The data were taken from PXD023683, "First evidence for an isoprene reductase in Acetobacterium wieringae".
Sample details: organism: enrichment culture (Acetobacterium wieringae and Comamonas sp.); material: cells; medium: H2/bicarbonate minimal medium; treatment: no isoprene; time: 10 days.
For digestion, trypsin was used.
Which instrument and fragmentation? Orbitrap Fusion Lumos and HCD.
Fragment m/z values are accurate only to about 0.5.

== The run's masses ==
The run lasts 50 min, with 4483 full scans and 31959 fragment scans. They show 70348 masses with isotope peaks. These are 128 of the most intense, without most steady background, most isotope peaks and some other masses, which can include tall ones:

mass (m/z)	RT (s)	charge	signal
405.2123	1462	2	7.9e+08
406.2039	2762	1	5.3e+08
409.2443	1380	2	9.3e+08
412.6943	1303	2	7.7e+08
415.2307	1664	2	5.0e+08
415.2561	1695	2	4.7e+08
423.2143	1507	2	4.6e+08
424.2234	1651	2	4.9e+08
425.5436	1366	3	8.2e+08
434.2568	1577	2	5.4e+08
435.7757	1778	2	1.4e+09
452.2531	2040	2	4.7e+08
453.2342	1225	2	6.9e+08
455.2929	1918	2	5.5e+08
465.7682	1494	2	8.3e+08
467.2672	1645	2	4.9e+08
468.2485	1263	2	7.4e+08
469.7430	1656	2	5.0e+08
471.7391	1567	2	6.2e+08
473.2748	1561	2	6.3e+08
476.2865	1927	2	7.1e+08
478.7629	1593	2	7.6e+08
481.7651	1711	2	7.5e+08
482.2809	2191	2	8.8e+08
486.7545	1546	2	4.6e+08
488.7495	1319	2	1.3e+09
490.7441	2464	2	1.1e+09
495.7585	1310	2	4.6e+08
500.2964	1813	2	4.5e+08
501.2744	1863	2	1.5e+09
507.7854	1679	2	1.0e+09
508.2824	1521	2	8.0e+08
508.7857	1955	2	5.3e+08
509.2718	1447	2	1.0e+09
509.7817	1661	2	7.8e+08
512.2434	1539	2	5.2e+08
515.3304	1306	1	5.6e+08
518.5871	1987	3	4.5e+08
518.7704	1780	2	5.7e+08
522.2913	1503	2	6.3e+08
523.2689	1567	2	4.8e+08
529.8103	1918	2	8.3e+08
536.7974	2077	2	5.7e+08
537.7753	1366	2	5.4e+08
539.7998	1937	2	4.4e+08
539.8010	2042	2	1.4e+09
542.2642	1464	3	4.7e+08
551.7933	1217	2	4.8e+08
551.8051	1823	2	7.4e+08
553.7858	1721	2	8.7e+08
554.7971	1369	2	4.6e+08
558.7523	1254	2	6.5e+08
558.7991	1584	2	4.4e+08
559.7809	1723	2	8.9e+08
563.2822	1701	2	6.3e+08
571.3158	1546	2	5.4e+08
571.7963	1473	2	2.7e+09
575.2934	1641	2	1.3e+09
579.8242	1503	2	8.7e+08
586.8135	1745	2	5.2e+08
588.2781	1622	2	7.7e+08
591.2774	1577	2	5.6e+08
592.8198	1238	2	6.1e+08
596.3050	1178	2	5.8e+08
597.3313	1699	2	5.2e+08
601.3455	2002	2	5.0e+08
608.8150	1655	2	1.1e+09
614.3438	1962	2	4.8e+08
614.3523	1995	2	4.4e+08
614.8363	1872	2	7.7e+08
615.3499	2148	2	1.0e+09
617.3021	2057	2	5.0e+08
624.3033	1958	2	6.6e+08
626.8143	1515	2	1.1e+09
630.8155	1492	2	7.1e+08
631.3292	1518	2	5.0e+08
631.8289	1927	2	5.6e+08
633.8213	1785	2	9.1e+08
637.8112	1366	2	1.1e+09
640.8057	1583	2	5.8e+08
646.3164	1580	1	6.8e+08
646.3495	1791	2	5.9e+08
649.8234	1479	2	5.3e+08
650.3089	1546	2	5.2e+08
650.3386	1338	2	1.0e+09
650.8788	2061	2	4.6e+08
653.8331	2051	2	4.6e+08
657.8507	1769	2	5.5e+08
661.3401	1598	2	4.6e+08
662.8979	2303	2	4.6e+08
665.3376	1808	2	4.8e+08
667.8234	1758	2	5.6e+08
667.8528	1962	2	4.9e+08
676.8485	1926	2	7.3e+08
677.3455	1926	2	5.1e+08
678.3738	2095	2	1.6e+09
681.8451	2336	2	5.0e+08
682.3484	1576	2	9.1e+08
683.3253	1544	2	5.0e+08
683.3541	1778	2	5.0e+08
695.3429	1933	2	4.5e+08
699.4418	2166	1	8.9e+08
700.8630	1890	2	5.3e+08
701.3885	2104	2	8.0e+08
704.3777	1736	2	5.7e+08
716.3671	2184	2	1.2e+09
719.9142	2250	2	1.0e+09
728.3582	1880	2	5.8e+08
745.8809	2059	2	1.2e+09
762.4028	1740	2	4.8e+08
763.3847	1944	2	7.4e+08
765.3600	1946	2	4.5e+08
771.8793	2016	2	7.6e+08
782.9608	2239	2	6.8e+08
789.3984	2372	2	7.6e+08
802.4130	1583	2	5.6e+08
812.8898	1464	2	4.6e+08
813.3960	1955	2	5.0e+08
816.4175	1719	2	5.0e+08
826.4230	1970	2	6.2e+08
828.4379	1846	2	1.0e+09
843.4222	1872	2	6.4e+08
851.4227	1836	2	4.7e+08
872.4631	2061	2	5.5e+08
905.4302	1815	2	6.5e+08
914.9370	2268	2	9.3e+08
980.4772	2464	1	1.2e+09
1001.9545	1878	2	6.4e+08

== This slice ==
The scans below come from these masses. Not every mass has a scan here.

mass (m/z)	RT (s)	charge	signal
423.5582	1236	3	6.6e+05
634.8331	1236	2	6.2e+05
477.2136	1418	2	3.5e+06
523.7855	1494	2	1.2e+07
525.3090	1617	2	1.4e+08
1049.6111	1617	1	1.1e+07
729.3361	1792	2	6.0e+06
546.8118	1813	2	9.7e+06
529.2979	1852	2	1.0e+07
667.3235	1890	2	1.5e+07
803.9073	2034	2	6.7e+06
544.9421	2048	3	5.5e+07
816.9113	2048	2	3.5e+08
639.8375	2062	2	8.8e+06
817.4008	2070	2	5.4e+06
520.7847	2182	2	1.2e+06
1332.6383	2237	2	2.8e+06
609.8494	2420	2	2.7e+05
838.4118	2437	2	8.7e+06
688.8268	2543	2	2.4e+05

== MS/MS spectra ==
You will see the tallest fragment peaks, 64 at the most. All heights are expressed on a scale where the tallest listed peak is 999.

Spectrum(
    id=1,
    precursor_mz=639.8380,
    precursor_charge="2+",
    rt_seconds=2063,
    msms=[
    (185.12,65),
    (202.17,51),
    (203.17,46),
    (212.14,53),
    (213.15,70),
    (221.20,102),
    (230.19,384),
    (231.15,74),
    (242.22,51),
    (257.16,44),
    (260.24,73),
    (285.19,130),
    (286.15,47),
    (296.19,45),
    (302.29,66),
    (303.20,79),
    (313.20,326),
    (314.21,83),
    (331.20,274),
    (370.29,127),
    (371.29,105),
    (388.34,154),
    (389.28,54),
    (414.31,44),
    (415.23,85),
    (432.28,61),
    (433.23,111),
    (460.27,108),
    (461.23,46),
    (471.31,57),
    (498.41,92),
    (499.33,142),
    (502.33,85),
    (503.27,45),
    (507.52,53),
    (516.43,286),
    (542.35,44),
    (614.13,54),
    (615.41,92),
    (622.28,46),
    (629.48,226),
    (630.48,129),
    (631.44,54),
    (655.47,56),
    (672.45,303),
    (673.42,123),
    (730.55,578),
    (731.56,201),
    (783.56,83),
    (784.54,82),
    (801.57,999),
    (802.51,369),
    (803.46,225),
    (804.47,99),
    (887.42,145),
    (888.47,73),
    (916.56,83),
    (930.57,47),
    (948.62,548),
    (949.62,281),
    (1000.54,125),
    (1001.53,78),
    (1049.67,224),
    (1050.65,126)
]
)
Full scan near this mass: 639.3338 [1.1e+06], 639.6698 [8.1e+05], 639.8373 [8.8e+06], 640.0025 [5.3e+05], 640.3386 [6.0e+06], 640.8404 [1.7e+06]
Potential peptides:
* DNTFATLQQLK, 99%
Ions assigned: 202.17 -> a2, 212.14 -> b2-H2O, 213.15 -> b2-NH3, 230.19 -> b2, 242.22 -> y2-H2O, 260.24 -> y2, 303.20 -> a3, 313.20 -> b3-H2O, 331.20 -> b3, 370.29 -> y3-H2O, 388.34 -> y3, 389.28 -> y3 M+1, 460.27 -> b4-H2O, 498.41 -> y4-H2O, 499.33 -> y4-NH3, 516.43 -> y4, 629.48 -> y5, 730.55 -> y6, 731.56 -> y6 M+1, 783.56 -> y7-H2O, 801.57 -> y7, 802.51 -> y7 M+1, 930.57 -> y8-H2O, 948.62 -> y8, 949.62 -> y8 M+1, 1049.67 -> y9, 1050.65 -> y9 M+1

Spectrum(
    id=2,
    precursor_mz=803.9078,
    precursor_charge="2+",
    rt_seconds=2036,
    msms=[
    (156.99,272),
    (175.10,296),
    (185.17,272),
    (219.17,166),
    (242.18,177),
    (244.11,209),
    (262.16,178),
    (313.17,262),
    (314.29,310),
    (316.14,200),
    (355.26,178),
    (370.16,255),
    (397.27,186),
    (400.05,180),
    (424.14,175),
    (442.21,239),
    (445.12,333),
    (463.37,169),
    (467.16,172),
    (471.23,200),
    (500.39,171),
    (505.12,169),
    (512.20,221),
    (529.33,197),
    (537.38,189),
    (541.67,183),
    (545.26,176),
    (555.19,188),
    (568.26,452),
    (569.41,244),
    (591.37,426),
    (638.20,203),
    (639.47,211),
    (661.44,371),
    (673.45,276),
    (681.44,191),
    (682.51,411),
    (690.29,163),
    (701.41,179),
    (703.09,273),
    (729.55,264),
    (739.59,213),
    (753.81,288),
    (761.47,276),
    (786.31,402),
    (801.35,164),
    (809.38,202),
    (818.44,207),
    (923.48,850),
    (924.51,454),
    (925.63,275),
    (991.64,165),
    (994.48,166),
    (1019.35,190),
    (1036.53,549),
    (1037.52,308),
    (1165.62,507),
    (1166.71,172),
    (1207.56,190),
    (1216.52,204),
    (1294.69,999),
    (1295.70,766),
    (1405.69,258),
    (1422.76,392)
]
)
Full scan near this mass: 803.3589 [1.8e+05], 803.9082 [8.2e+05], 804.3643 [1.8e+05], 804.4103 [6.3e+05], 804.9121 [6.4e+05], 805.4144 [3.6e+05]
Potential peptides:
* ALQEELNQLTYER, 99%
Ions assigned: 175.10 -> y1, 185.17 -> b2, 313.17 -> b3, 442.21 -> b4, 467.16 -> y3, 568.26 -> y4, 681.44 -> y5, 809.38 -> y6, 923.48 -> y7, 924.51 -> y7 M+1, 1036.53 -> y8, 1037.52 -> y8 M+1, 1165.62 -> y9, 1166.71 -> y9 M+1, 1294.69 -> y10, 1295.70 -> y10 M+1, 1405.69 -> y11-NH3, 1422.76 -> y11

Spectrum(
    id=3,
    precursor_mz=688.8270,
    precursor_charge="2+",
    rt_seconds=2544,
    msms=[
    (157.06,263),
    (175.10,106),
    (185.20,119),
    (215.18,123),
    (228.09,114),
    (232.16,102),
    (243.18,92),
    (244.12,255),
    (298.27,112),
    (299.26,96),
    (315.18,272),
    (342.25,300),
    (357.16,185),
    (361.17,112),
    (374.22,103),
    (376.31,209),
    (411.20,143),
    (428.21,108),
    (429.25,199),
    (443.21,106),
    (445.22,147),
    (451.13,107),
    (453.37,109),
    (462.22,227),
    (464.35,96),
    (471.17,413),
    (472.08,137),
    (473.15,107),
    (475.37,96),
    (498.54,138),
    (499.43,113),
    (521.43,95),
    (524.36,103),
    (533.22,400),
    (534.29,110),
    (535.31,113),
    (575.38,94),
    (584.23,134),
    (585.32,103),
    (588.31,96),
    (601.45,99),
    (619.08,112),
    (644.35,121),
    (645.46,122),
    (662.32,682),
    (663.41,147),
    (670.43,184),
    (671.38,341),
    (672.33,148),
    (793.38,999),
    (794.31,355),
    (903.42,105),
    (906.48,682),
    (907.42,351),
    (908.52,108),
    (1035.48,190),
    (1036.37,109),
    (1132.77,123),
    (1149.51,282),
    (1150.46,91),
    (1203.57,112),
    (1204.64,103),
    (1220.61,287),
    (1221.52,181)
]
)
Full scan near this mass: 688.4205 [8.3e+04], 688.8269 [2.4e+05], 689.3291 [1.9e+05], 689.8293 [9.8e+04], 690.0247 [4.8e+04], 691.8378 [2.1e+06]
Potential peptides:
* (+43.01)-LANELMEATEGR, 90%
Ions assigned: 157.06 -> b1, 175.10 -> y1, 228.09 -> b2, 232.16 -> y2, 342.25 -> b3, 361.17 -> y3, 443.21 -> a4, 445.22 -> y4-NH3, 462.22 -> y4, 471.17 -> b4, 472.08 -> b4 M+1, 533.22 -> y5, 534.29 -> y5 M+1, 575.38 -> y10++, 584.23 -> b5, 644.35 -> y6-H2O, 662.32 -> y6, 663.41 -> y6 M+1, 793.38 -> y7, 794.31 -> y7 M+1, 906.48 -> y8, 907.42 -> y8 M+1, 1035.48 -> y9, 1036.37 -> y9 M+1, 1149.51 -> y10, 1150.46 -> y10 M+1, 1203.57 -> y11-NH3, 1204.64 -> y11-NH3 M+1, 1220.61 -> y11, 1221.52 -> y11 M+1

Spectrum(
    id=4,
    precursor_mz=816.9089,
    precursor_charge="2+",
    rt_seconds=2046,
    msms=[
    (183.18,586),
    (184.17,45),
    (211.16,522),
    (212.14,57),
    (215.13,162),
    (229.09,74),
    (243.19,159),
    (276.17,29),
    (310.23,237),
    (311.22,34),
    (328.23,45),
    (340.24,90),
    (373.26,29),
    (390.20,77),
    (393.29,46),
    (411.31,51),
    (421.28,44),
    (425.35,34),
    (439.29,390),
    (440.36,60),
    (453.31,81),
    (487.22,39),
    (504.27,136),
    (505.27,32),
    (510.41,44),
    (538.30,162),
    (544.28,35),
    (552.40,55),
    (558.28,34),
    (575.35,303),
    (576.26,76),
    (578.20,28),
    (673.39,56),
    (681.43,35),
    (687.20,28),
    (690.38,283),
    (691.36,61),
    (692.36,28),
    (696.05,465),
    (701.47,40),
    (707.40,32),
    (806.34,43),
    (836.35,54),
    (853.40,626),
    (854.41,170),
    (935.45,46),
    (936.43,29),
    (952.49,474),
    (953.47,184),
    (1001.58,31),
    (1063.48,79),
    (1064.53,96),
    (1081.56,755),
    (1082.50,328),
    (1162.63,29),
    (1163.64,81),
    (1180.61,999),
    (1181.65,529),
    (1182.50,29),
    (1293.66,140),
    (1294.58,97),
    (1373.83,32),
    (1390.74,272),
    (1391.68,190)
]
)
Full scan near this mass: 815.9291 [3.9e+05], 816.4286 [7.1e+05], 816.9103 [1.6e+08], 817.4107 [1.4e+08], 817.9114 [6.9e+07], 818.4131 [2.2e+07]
Potential peptides:
* LEPIVEVYDANNEK, 99%
Ions assigned: 215.13 -> a2, 243.19 -> b2, 276.17 -> y2, 340.24 -> b3, 373.26 -> y3-NH3, 390.20 -> y3, 425.35 -> a4, 453.31 -> b4, 487.22 -> y4-NH3, 504.27 -> y4, 505.27 -> y4 M+1, 552.40 -> b5, 558.28 -> y5-NH3, 575.35 -> y5, 576.26 -> y5 M+1, 673.39 -> y6-NH3, 681.43 -> b6, 690.38 -> y6, 691.36 -> y6 M+1, 696.05 -> y12++, 836.35 -> y7-NH3, 853.40 -> y7, 854.41 -> y7 M+1, 935.45 -> y8-NH3, 936.43 -> y8-NH3 M+1, 952.49 -> y8, 953.47 -> y8 M+1, 1063.48 -> y9-H2O, 1064.53 -> y9-NH3, 1081.56 -> y9, 1082.50 -> y9 M+1, 1162.63 -> y10-H2O, 1163.64 -> y10-NH3, 1180.61 -> y10, 1181.65 -> y10 M+1, 1293.66 -> y11, 1294.58 -> y11 M+1, 1390.74 -> y12, 1391.68 -> y12 M+1

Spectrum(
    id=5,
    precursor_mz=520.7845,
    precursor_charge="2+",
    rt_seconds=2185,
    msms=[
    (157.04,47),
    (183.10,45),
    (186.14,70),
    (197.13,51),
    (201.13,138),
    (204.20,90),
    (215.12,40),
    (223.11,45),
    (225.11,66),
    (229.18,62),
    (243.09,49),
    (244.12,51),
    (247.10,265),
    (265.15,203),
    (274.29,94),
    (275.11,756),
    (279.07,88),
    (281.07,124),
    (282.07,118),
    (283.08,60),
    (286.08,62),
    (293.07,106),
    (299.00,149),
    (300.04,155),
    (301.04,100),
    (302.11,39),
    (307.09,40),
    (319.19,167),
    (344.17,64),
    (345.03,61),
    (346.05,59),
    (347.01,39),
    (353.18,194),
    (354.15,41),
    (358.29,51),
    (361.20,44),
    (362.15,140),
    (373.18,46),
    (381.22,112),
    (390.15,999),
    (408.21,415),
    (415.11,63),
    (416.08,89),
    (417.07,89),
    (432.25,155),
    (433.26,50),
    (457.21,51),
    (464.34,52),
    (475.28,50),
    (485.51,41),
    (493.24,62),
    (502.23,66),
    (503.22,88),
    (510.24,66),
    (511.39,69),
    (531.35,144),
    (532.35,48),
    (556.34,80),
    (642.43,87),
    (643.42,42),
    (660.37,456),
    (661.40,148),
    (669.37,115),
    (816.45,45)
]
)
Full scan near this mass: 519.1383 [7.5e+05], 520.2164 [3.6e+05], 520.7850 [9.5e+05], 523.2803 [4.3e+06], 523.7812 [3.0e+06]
Potential peptides:
* (-17.03)-QLGVEVIDGK, 99%
Ions assigned: 186.14 -> y2-H2O, 197.13 -> a2, 204.20 -> y2, 225.11 -> b2, 265.15 -> b3-NH3, 319.19 -> y3, 353.18 -> a4, 381.22 -> b4, 432.25 -> y4, 433.26 -> y4 M+1, 493.24 -> b5-NH3, 510.24 -> b5, 531.35 -> y5, 532.35 -> y5 M+1, 660.37 -> y6, 661.40 -> y6 M+1, 816.45 -> y8

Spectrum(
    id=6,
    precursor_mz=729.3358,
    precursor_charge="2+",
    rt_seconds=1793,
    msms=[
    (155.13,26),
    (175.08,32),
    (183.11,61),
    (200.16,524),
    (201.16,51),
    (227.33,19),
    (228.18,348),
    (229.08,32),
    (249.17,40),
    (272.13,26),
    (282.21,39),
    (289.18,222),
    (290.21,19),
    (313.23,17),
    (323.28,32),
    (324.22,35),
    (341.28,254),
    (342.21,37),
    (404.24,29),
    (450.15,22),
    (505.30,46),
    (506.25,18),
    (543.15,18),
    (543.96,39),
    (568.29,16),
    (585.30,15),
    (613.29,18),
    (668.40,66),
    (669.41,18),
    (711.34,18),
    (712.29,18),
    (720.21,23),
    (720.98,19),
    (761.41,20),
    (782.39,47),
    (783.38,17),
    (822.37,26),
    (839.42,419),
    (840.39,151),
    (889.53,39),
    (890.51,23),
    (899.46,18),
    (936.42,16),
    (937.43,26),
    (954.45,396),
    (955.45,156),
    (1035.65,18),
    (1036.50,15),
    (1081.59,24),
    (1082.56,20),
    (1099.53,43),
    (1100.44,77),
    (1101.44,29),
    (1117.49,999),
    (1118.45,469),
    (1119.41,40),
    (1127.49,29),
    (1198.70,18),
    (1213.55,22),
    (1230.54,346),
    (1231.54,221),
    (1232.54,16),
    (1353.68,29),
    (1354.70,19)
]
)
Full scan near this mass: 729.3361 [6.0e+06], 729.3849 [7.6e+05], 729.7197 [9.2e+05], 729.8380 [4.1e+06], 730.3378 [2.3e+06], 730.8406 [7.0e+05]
Potential peptides:
* NLIYDGNYTDNR, 99%
Ions assigned: 175.08 -> y1, 200.16 -> a2, 228.18 -> b2, 272.13 -> y2-NH3, 289.18 -> y2, 313.23 -> a3, 323.28 -> b3-H2O, 324.22 -> b3-NH3, 341.28 -> b3, 404.24 -> y3, 505.30 -> y4, 506.25 -> y4 M+1, 668.40 -> y5, 669.41 -> y5 M+1, 782.39 -> y6, 783.38 -> y6 M+1, 822.37 -> y7-NH3, 839.42 -> y7, 840.39 -> y7 M+1, 937.43 -> y8-NH3, 954.45 -> y8, 955.45 -> y8 M+1, 1099.53 -> y9-H2O, 1100.44 -> y9-NH3, 1101.44 -> y9-NH3 M+1, 1117.49 -> y9, 1118.45 -> y9 M+1, 1213.55 -> y10-NH3, 1230.54 -> y10, 1231.54 -> y10 M+1

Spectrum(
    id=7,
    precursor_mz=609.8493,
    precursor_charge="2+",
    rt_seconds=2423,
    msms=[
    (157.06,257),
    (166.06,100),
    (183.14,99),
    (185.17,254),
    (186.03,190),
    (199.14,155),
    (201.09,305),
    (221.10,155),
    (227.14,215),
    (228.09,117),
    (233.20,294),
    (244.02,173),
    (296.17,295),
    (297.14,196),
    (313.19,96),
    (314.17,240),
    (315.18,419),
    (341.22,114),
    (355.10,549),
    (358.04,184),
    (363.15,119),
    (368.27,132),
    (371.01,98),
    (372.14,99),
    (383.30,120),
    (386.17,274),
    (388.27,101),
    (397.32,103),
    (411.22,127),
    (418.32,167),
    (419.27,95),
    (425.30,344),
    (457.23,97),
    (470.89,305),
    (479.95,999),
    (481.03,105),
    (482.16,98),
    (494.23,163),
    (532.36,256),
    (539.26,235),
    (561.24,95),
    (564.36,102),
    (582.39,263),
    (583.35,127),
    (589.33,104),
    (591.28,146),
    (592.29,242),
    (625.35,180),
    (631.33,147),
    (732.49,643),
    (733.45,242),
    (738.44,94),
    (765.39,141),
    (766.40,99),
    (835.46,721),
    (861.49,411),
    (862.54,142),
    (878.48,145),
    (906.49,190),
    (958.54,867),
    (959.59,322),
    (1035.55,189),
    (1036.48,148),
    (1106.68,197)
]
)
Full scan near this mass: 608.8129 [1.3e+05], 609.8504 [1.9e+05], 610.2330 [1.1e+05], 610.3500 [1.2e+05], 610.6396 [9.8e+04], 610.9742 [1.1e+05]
Potential peptides:
* LFPETVLLMR, 95%
Ions assigned: 157.06 -> y1-H2O, 233.20 -> a2, 479.95 -> y8++, 532.36 -> y4, 631.33 -> y5, 732.49 -> y6, 733.45 -> y6 M+1, 861.49 -> y7, 862.54 -> y7 M+1, 958.54 -> y8, 959.59 -> y8 M+1

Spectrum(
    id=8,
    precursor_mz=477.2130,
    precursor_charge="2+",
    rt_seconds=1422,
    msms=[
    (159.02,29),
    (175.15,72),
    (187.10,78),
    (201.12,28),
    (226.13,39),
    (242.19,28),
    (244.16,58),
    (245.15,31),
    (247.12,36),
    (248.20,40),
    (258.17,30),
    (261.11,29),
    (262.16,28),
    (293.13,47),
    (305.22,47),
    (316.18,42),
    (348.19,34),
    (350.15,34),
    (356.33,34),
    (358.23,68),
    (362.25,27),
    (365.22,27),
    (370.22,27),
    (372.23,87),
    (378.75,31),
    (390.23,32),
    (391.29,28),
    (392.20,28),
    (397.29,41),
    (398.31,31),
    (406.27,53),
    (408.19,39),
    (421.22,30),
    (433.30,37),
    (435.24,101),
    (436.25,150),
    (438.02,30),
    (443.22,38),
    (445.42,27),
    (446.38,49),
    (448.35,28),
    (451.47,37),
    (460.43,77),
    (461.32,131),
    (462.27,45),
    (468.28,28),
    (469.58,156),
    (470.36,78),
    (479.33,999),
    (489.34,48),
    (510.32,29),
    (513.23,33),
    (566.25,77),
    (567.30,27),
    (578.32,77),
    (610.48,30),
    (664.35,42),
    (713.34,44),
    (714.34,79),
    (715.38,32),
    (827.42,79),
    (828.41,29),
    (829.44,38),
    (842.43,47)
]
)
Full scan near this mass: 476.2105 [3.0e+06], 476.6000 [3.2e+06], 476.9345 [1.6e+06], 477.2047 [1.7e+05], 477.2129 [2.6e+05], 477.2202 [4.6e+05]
Potential peptides: no confident match

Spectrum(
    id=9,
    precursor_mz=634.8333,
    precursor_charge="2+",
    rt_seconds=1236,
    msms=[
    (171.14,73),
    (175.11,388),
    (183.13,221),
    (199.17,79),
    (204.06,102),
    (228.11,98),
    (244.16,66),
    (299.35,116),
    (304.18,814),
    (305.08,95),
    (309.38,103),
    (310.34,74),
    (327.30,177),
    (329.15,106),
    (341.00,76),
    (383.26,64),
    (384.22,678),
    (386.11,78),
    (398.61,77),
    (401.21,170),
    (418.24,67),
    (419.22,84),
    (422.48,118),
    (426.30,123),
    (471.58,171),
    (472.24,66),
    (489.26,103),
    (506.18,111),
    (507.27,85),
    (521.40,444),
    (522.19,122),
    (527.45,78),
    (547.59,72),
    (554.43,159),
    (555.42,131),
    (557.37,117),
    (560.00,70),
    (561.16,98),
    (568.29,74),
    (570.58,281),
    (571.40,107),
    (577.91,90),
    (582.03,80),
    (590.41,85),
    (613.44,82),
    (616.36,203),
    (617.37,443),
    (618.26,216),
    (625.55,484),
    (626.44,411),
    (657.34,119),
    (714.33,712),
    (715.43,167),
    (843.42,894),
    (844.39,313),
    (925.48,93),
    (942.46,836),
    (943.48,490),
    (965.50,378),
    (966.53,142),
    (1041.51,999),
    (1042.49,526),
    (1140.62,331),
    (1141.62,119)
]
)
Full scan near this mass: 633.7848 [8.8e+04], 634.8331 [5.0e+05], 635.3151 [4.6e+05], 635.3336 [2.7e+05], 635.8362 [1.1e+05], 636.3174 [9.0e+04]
Potential peptides:
* KVVVEGHTDER, 99%
Ions assigned: 175.11 -> y1, 228.11 -> b2, 299.35 -> a3, 304.18 -> y2, 309.38 -> b3-H2O, 327.30 -> b3, 329.15 -> y5++, 401.21 -> y3-H2O, 419.22 -> y3, 422.48 -> y7++, 426.30 -> b4, 521.40 -> y9++, 527.45 -> a5, 555.42 -> b5, 625.55 -> prec-H2O++, 657.34 -> y5, 714.33 -> y6, 715.43 -> y6 M+1, 843.42 -> y7, 844.39 -> y7 M+1, 925.48 -> y8-NH3, 942.46 -> y8, 943.48 -> y8 M+1, 965.50 -> b9, 966.53 -> b9 M+1, 1041.51 -> y9, 1042.49 -> y9 M+1, 1140.62 -> y10, 1141.62 -> y10 M+1

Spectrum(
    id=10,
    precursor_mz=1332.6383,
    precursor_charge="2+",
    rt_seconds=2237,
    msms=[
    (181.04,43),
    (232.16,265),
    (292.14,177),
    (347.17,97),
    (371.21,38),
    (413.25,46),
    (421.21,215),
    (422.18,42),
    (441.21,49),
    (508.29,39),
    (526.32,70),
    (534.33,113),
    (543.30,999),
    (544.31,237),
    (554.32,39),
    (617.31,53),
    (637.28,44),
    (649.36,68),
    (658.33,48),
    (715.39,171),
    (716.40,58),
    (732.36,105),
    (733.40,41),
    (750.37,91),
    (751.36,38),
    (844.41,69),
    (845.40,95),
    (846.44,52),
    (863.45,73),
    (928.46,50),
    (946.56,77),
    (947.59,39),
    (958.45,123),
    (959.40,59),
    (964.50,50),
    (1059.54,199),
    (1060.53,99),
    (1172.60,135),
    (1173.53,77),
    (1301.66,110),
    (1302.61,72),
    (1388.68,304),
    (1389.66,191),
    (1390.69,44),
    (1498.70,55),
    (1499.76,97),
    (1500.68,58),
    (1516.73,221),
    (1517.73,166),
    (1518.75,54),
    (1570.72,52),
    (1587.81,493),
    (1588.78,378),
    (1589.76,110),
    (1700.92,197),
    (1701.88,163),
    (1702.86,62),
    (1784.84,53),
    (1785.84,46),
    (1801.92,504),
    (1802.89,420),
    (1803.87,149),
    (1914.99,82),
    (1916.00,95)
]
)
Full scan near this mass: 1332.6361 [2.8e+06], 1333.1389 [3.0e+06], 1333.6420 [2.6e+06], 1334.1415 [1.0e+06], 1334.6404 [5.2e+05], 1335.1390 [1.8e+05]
Potential peptides:
* YQEIDTITLAQSELTNEGDPVDGR, 99%
Ions assigned: 232.16 -> y2, 292.14 -> b2, 347.17 -> y3, 421.21 -> b3, 422.18 -> b3 M+1, 526.32 -> y5-NH3, 534.33 -> b4, 543.30 -> y5, 544.31 -> y5 M+1, 649.36 -> b5, 658.33 -> y6, 715.39 -> y7, 716.40 -> y7 M+1, 732.36 -> b6-H2O, 750.37 -> b6, 751.36 -> b6 M+1, 844.41 -> y8, 845.40 -> b7-H2O, 863.45 -> b7, 946.56 -> b8-H2O, 958.45 -> y9, 959.40 -> y9 M+1, 964.50 -> b8, 1059.54 -> y10 or b9-H2O, 1172.60 -> y11, 1173.53 -> y11 M+1, 1301.66 -> y12, 1302.61 -> y12 M+1, 1388.68 -> y13, 1389.66 -> y13 M+1, 1498.70 -> y14-H2O, 1499.76 -> y14-NH3, 1500.68 -> y14-NH3 M+1, 1516.73 -> y14, 1517.73 -> y14 M+1, 1570.72 -> y15-NH3, 1587.81 -> y15, 1588.78 -> y15 M+1, 1700.92 -> y16, 1701.88 -> y16 M+1, 1784.84 -> y17-NH3, 1785.84 -> y17-NH3 M+1, 1801.92 -> y17, 1802.89 -> y17 M+1, 1914.99 -> y18, 1916.00 -> y18 M+1

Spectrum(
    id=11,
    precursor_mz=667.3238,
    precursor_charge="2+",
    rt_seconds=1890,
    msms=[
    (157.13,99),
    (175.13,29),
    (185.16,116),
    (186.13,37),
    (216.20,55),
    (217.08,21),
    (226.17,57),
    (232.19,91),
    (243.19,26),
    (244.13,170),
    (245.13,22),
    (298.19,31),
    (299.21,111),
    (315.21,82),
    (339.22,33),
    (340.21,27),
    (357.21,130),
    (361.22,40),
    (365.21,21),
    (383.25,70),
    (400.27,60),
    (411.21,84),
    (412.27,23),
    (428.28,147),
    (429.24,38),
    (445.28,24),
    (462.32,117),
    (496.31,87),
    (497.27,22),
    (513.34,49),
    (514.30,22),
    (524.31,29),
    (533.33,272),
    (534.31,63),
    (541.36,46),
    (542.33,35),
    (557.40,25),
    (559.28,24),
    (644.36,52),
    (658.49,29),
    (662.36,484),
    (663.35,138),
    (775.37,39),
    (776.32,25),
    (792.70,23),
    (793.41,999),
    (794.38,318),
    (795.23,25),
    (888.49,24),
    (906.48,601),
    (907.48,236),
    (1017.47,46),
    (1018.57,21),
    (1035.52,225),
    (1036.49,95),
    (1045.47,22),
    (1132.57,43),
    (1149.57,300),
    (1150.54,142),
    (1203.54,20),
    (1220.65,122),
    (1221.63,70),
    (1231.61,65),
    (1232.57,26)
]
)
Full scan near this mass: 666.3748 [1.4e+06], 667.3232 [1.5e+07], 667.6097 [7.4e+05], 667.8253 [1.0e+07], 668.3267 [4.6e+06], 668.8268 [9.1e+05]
Compared with scan 3, this peptide measures about 43.01 Da lighter. Shared peaks include that scan's y4, y5, y6, y7, y8, y9, y10 and y11. Shifted by that mass: scan 3's b2 to 185.16, b3 to 299.21, b4 to 428.28, b5 to 541.36.
Potential peptides:
* LANELMEATEGR, 99%
Ions assigned: 157.13 -> y1-H2O or a2, 175.13 -> y1, 185.16 -> b2, 232.19 -> y2, 299.21 -> b3, 361.22 -> y3, 400.27 -> a4, 411.21 -> b4-NH3, 412.27 -> b4-NH3 M+1, 428.28 -> b4, 429.24 -> b4 M+1, 445.28 -> y4-NH3, 462.32 -> y4, 513.34 -> a5, 524.31 -> b5-NH3, 533.33 -> y5, 534.31 -> y5 M+1, 541.36 -> b5, 658.49 -> prec-H2O++, 662.36 -> y6, 663.35 -> y6 M+1, 775.37 -> y7-H2O, 793.41 -> y7, 794.38 -> y7 M+1, 888.49 -> y8-H2O, 906.48 -> y8, 907.48 -> y8 M+1, 1017.47 -> y9-H2O, 1035.52 -> y9, 1036.49 -> y9 M+1, 1132.57 -> y10-NH3, 1149.57 -> y10, 1150.54 -> y10 M+1, 1203.54 -> y11-NH3, 1220.65 -> y11, 1221.63 -> y11 M+1

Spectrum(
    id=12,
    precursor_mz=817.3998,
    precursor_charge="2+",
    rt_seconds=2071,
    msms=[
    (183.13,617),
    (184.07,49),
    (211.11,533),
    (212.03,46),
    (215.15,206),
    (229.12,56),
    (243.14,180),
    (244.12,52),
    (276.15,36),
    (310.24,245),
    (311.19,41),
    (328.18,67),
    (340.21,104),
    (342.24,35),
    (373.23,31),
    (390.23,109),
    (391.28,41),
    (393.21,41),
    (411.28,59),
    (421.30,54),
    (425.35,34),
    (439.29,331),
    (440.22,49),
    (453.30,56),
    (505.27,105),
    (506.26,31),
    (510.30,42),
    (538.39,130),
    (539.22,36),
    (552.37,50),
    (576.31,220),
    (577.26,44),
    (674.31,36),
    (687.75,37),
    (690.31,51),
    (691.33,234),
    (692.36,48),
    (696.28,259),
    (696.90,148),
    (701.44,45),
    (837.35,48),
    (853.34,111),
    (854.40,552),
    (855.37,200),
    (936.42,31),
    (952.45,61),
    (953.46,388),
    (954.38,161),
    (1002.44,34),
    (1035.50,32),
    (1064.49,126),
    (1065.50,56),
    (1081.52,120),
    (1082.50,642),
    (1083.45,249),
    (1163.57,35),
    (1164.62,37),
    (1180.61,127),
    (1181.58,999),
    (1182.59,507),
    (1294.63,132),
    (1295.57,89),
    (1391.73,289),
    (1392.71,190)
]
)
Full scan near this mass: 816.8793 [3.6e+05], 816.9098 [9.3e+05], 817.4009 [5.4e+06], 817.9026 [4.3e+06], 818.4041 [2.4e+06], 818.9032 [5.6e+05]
Compared with scan 4, the neutral mass is about 0.98 Da heavier. Recurring here: scan 4's b2, b3, b4, b5, y2, y3 and y12++.
Potential peptides:
* LEPIVEVYDAN(+0.98)NEK, 75%
* LEPIVEVYDANN(+0.98)EK, 25%
Localization is not certain.
Ions assigned, assuming the first: 215.15 -> a2, 243.14 -> b2, 276.15 -> y2, 340.21 -> b3, 373.23 -> y3-NH3, 390.23 -> y3, 425.35 -> a4, 453.30 -> b4, 505.27 -> y4, 506.26 -> y4 M+1, 552.37 -> b5, 576.31 -> y5, 577.26 -> y5 M+1, 674.31 -> y6-NH3, 691.33 -> y6, 692.36 -> y6 M+1, 696.28 -> y12++, 837.35 -> y7-NH3, 854.40 -> y7, 855.37 -> y7 M+1, 936.42 -> y8-NH3, 953.46 -> y8, 954.38 -> y8 M+1, 1064.49 -> y9-H2O, 1082.50 -> y9, 1083.45 -> y9 M+1, 1163.57 -> y10-H2O, 1164.62 -> y10-NH3, 1181.58 -> y10, 1182.59 -> y10 M+1, 1294.63 -> y11, 1295.57 -> y11 M+1, 1391.73 -> y12, 1392.71 -> y12 M+1

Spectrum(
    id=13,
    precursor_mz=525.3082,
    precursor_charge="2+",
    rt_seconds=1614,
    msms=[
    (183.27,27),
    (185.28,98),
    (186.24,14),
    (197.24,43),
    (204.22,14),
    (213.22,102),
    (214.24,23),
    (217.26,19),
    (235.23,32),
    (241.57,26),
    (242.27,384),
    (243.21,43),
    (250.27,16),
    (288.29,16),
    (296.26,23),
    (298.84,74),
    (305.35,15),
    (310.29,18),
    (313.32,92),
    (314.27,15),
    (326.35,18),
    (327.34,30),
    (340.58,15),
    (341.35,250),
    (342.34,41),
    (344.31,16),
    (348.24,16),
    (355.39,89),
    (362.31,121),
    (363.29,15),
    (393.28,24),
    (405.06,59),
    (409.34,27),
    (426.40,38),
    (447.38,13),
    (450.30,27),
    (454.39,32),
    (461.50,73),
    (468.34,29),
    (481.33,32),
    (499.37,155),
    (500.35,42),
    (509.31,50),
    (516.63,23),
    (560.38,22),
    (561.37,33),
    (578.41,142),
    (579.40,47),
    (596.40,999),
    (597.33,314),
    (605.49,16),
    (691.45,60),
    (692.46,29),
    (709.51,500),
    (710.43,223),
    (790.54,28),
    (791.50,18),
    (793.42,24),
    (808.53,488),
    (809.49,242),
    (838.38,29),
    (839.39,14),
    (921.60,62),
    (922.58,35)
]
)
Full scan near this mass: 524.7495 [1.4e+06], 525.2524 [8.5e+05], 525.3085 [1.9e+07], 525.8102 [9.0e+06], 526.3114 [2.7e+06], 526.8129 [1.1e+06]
Potential peptides:
* GAIVLPHGTGK, 99%
Ions assigned: 204.22 -> y2, 242.27 -> b3, 298.84 -> y6++, 313.32 -> a4, 341.35 -> b4, 355.39 -> y7++, 362.31 -> y4, 363.29 -> y4 M+1, 426.40 -> a5, 454.39 -> b5, 461.50 -> y9++, 481.33 -> y5-H2O, 499.37 -> y5, 500.35 -> y5 M+1, 578.41 -> y6-H2O, 596.40 -> y6, 597.33 -> y6 M+1, 691.45 -> y7-H2O, 709.51 -> y7, 710.43 -> y7 M+1, 790.54 -> y8-H2O, 808.53 -> y8, 809.49 -> y8 M+1, 921.60 -> y9, 922.58 -> y9 M+1

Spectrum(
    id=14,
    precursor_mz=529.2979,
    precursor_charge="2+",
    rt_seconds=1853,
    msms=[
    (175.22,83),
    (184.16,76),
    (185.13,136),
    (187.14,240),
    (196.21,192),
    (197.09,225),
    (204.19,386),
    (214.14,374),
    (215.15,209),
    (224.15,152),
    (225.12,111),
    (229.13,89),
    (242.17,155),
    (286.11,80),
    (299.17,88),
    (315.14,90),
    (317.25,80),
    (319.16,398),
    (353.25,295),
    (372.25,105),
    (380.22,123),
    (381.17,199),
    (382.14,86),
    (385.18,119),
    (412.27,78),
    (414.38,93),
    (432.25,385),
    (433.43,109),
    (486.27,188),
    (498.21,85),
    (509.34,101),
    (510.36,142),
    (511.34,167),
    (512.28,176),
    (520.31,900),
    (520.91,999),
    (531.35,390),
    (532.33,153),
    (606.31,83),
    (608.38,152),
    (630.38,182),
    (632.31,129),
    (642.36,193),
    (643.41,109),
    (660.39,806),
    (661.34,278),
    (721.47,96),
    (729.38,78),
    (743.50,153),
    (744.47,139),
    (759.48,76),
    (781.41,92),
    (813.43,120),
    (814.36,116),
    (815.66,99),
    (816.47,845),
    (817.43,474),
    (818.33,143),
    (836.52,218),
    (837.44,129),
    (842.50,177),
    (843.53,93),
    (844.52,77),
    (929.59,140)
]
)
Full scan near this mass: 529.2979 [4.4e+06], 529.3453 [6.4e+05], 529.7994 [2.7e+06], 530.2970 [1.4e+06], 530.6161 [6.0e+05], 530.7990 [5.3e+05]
Compared with scan 5, this peptide measures about 17.03 Da heavier. Recurring here: that scan's y2, y3, y4, y5, y6 and y8. Shifted by that mass: scan 5's b2 to 242.17.
Potential peptides:
* QLGVEVIDGK, 99%
Ions assigned: 187.14 -> y2-NH3, 204.19 -> y2, 214.14 -> a2, 224.15 -> b2-H2O, 242.17 -> b2, 299.17 -> b3, 319.16 -> y3, 380.22 -> b4-H2O, 381.17 -> b4-NH3, 432.25 -> y4, 433.43 -> y4 M+1, 509.34 -> b5-H2O, 520.31 -> prec-H2O++, 531.35 -> y5, 532.33 -> y5 M+1, 608.38 -> b6-H2O, 642.36 -> y6-H2O, 660.39 -> y6, 661.34 -> y6 M+1, 721.47 -> b7-H2O, 759.48 -> y7, 816.47 -> y8, 817.43 -> y8 M+1, 836.52 -> b8-H2O, 929.59 -> y9

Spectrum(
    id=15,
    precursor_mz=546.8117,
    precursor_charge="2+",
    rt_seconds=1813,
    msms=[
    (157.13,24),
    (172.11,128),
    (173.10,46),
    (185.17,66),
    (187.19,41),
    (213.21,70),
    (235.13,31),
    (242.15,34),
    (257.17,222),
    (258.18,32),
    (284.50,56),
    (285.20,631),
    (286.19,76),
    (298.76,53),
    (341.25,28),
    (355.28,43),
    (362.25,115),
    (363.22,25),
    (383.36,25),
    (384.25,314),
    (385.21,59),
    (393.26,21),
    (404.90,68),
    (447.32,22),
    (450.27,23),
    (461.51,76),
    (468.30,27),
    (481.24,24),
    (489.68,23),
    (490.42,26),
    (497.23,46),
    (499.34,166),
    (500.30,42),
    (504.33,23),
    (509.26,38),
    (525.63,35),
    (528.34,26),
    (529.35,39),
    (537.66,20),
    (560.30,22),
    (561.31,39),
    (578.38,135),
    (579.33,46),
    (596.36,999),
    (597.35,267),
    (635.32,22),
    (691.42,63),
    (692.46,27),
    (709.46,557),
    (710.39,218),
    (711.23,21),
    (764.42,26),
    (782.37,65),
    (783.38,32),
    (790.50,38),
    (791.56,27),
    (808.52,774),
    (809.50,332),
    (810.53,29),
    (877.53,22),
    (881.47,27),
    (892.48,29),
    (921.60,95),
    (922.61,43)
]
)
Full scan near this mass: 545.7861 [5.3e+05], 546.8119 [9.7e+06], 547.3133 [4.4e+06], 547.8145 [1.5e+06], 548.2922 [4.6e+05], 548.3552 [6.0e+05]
Against scan 13, this peptide measures about 43.01 Da heavier. Recurring here: that scan's y4, y5, y6, y7, y7++, y8 and y9. Moved by the same mass: scan 13's b3 to 285.20, b4 to 384.25.
Potential peptides:
* (+43.01)-GAIVLPHGTGK, 85%
Ions assigned: 172.11 -> b2, 187.19 -> y2-NH3, 257.17 -> a3, 285.20 -> b3, 355.28 -> y7++, 362.25 -> y4, 363.22 -> y4 M+1, 384.25 -> b4, 385.21 -> b4 M+1, 481.24 -> y5-H2O, 499.34 -> y5, 500.30 -> y5 M+1, 578.38 -> y6-H2O, 596.36 -> y6, 597.35 -> y6 M+1, 691.42 -> y7-H2O, 709.46 -> y7, 710.39 -> y7 M+1, 790.50 -> y8-H2O, 808.52 -> y8, 809.50 -> y8 M+1, 921.60 -> y9, 922.61 -> y9 M+1

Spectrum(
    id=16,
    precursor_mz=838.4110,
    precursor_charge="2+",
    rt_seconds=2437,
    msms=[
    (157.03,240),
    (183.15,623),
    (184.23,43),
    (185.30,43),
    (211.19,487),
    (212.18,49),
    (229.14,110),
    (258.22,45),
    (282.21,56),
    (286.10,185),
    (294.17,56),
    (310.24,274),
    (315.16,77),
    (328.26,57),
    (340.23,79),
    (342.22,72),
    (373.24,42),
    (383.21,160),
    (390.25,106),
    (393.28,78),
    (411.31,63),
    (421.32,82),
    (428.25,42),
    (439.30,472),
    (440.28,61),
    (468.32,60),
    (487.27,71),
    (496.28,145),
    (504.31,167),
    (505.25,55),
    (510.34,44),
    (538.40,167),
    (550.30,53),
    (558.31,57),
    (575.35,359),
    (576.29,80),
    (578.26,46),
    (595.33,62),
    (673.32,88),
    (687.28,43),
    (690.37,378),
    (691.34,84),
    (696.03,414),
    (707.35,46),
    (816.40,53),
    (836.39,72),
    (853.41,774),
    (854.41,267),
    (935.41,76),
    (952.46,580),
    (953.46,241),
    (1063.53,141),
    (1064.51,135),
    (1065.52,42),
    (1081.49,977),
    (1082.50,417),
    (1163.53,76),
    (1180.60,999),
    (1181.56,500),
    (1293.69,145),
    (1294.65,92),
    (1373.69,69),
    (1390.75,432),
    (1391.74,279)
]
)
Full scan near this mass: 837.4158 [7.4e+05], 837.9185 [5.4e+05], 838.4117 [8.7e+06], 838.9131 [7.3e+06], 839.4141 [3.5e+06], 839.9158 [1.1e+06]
Against scan 4, this peptide measures about 43.00 Da heavier. Recurring here: scan 4's y6, y7, y8, y9, y10, y11, y12 and y12++. Shifted by that mass: scan 4's b2 to 286.10, b3 to 383.21, b4 to 496.28, b5 to 595.33.
Potential peptides:
* (+43.01)-LEPIVEVYDANNEK, 80%
Ions assigned: 157.03 -> b1, 286.10 -> b2, 373.24 -> y3-NH3, 383.21 -> b3, 390.25 -> y3, 468.32 -> a4, 487.27 -> y4-NH3, 496.28 -> b4, 504.31 -> y4, 505.25 -> y4 M+1, 558.31 -> y5-NH3, 575.35 -> y5, 576.29 -> y5 M+1, 595.33 -> b5, 673.32 -> y6-NH3, 690.37 -> y6, 691.34 -> y6 M+1, 696.03 -> y12++, 707.35 -> b6-NH3, 836.39 -> y7-NH3, 853.41 -> y7, 854.41 -> y7 M+1, 935.41 -> y8-NH3, 952.46 -> y8, 953.46 -> y8 M+1, 1063.53 -> y9-H2O, 1081.49 -> y9, 1082.50 -> y9 M+1, 1163.53 -> y10-NH3, 1180.60 -> y10, 1181.56 -> y10 M+1, 1293.69 -> y11, 1294.65 -> y11 M+1, 1373.69 -> y12-NH3, 1390.75 -> y12, 1391.74 -> y12 M+1

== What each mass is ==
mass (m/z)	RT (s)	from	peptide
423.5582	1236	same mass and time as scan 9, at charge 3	KVVVEGHTDER
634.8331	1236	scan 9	KVVVEGHTDER
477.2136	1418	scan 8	unknown
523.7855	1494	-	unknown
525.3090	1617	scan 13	GAIVLPHGTGK
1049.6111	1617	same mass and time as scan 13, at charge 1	GAIVLPHGTGK
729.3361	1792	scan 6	NLIYDGNYTDNR
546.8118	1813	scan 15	(+43.01)-GAIVLPHGTGK
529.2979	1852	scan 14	QLGVEVIDGK
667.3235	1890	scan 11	LANELMEATEGR
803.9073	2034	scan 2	ALQEELNQLTYER
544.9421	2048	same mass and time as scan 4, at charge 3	LEPIVEVYDANNEK
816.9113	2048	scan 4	LEPIVEVYDANNEK
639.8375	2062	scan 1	DNTFATLQQLK
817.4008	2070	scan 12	LEPIVEVYDAN(+0.98)NEK (site uncertain)
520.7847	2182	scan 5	(-17.03)-QLGVEVIDGK
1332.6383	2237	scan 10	YQEIDTITLAQSELTNEGDPVDGR
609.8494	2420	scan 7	LFPETVLLMR
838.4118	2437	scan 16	(+43.01)-LEPIVEVYDANNEK (uncertain)
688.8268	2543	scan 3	(+43.01)-LANELMEATEGR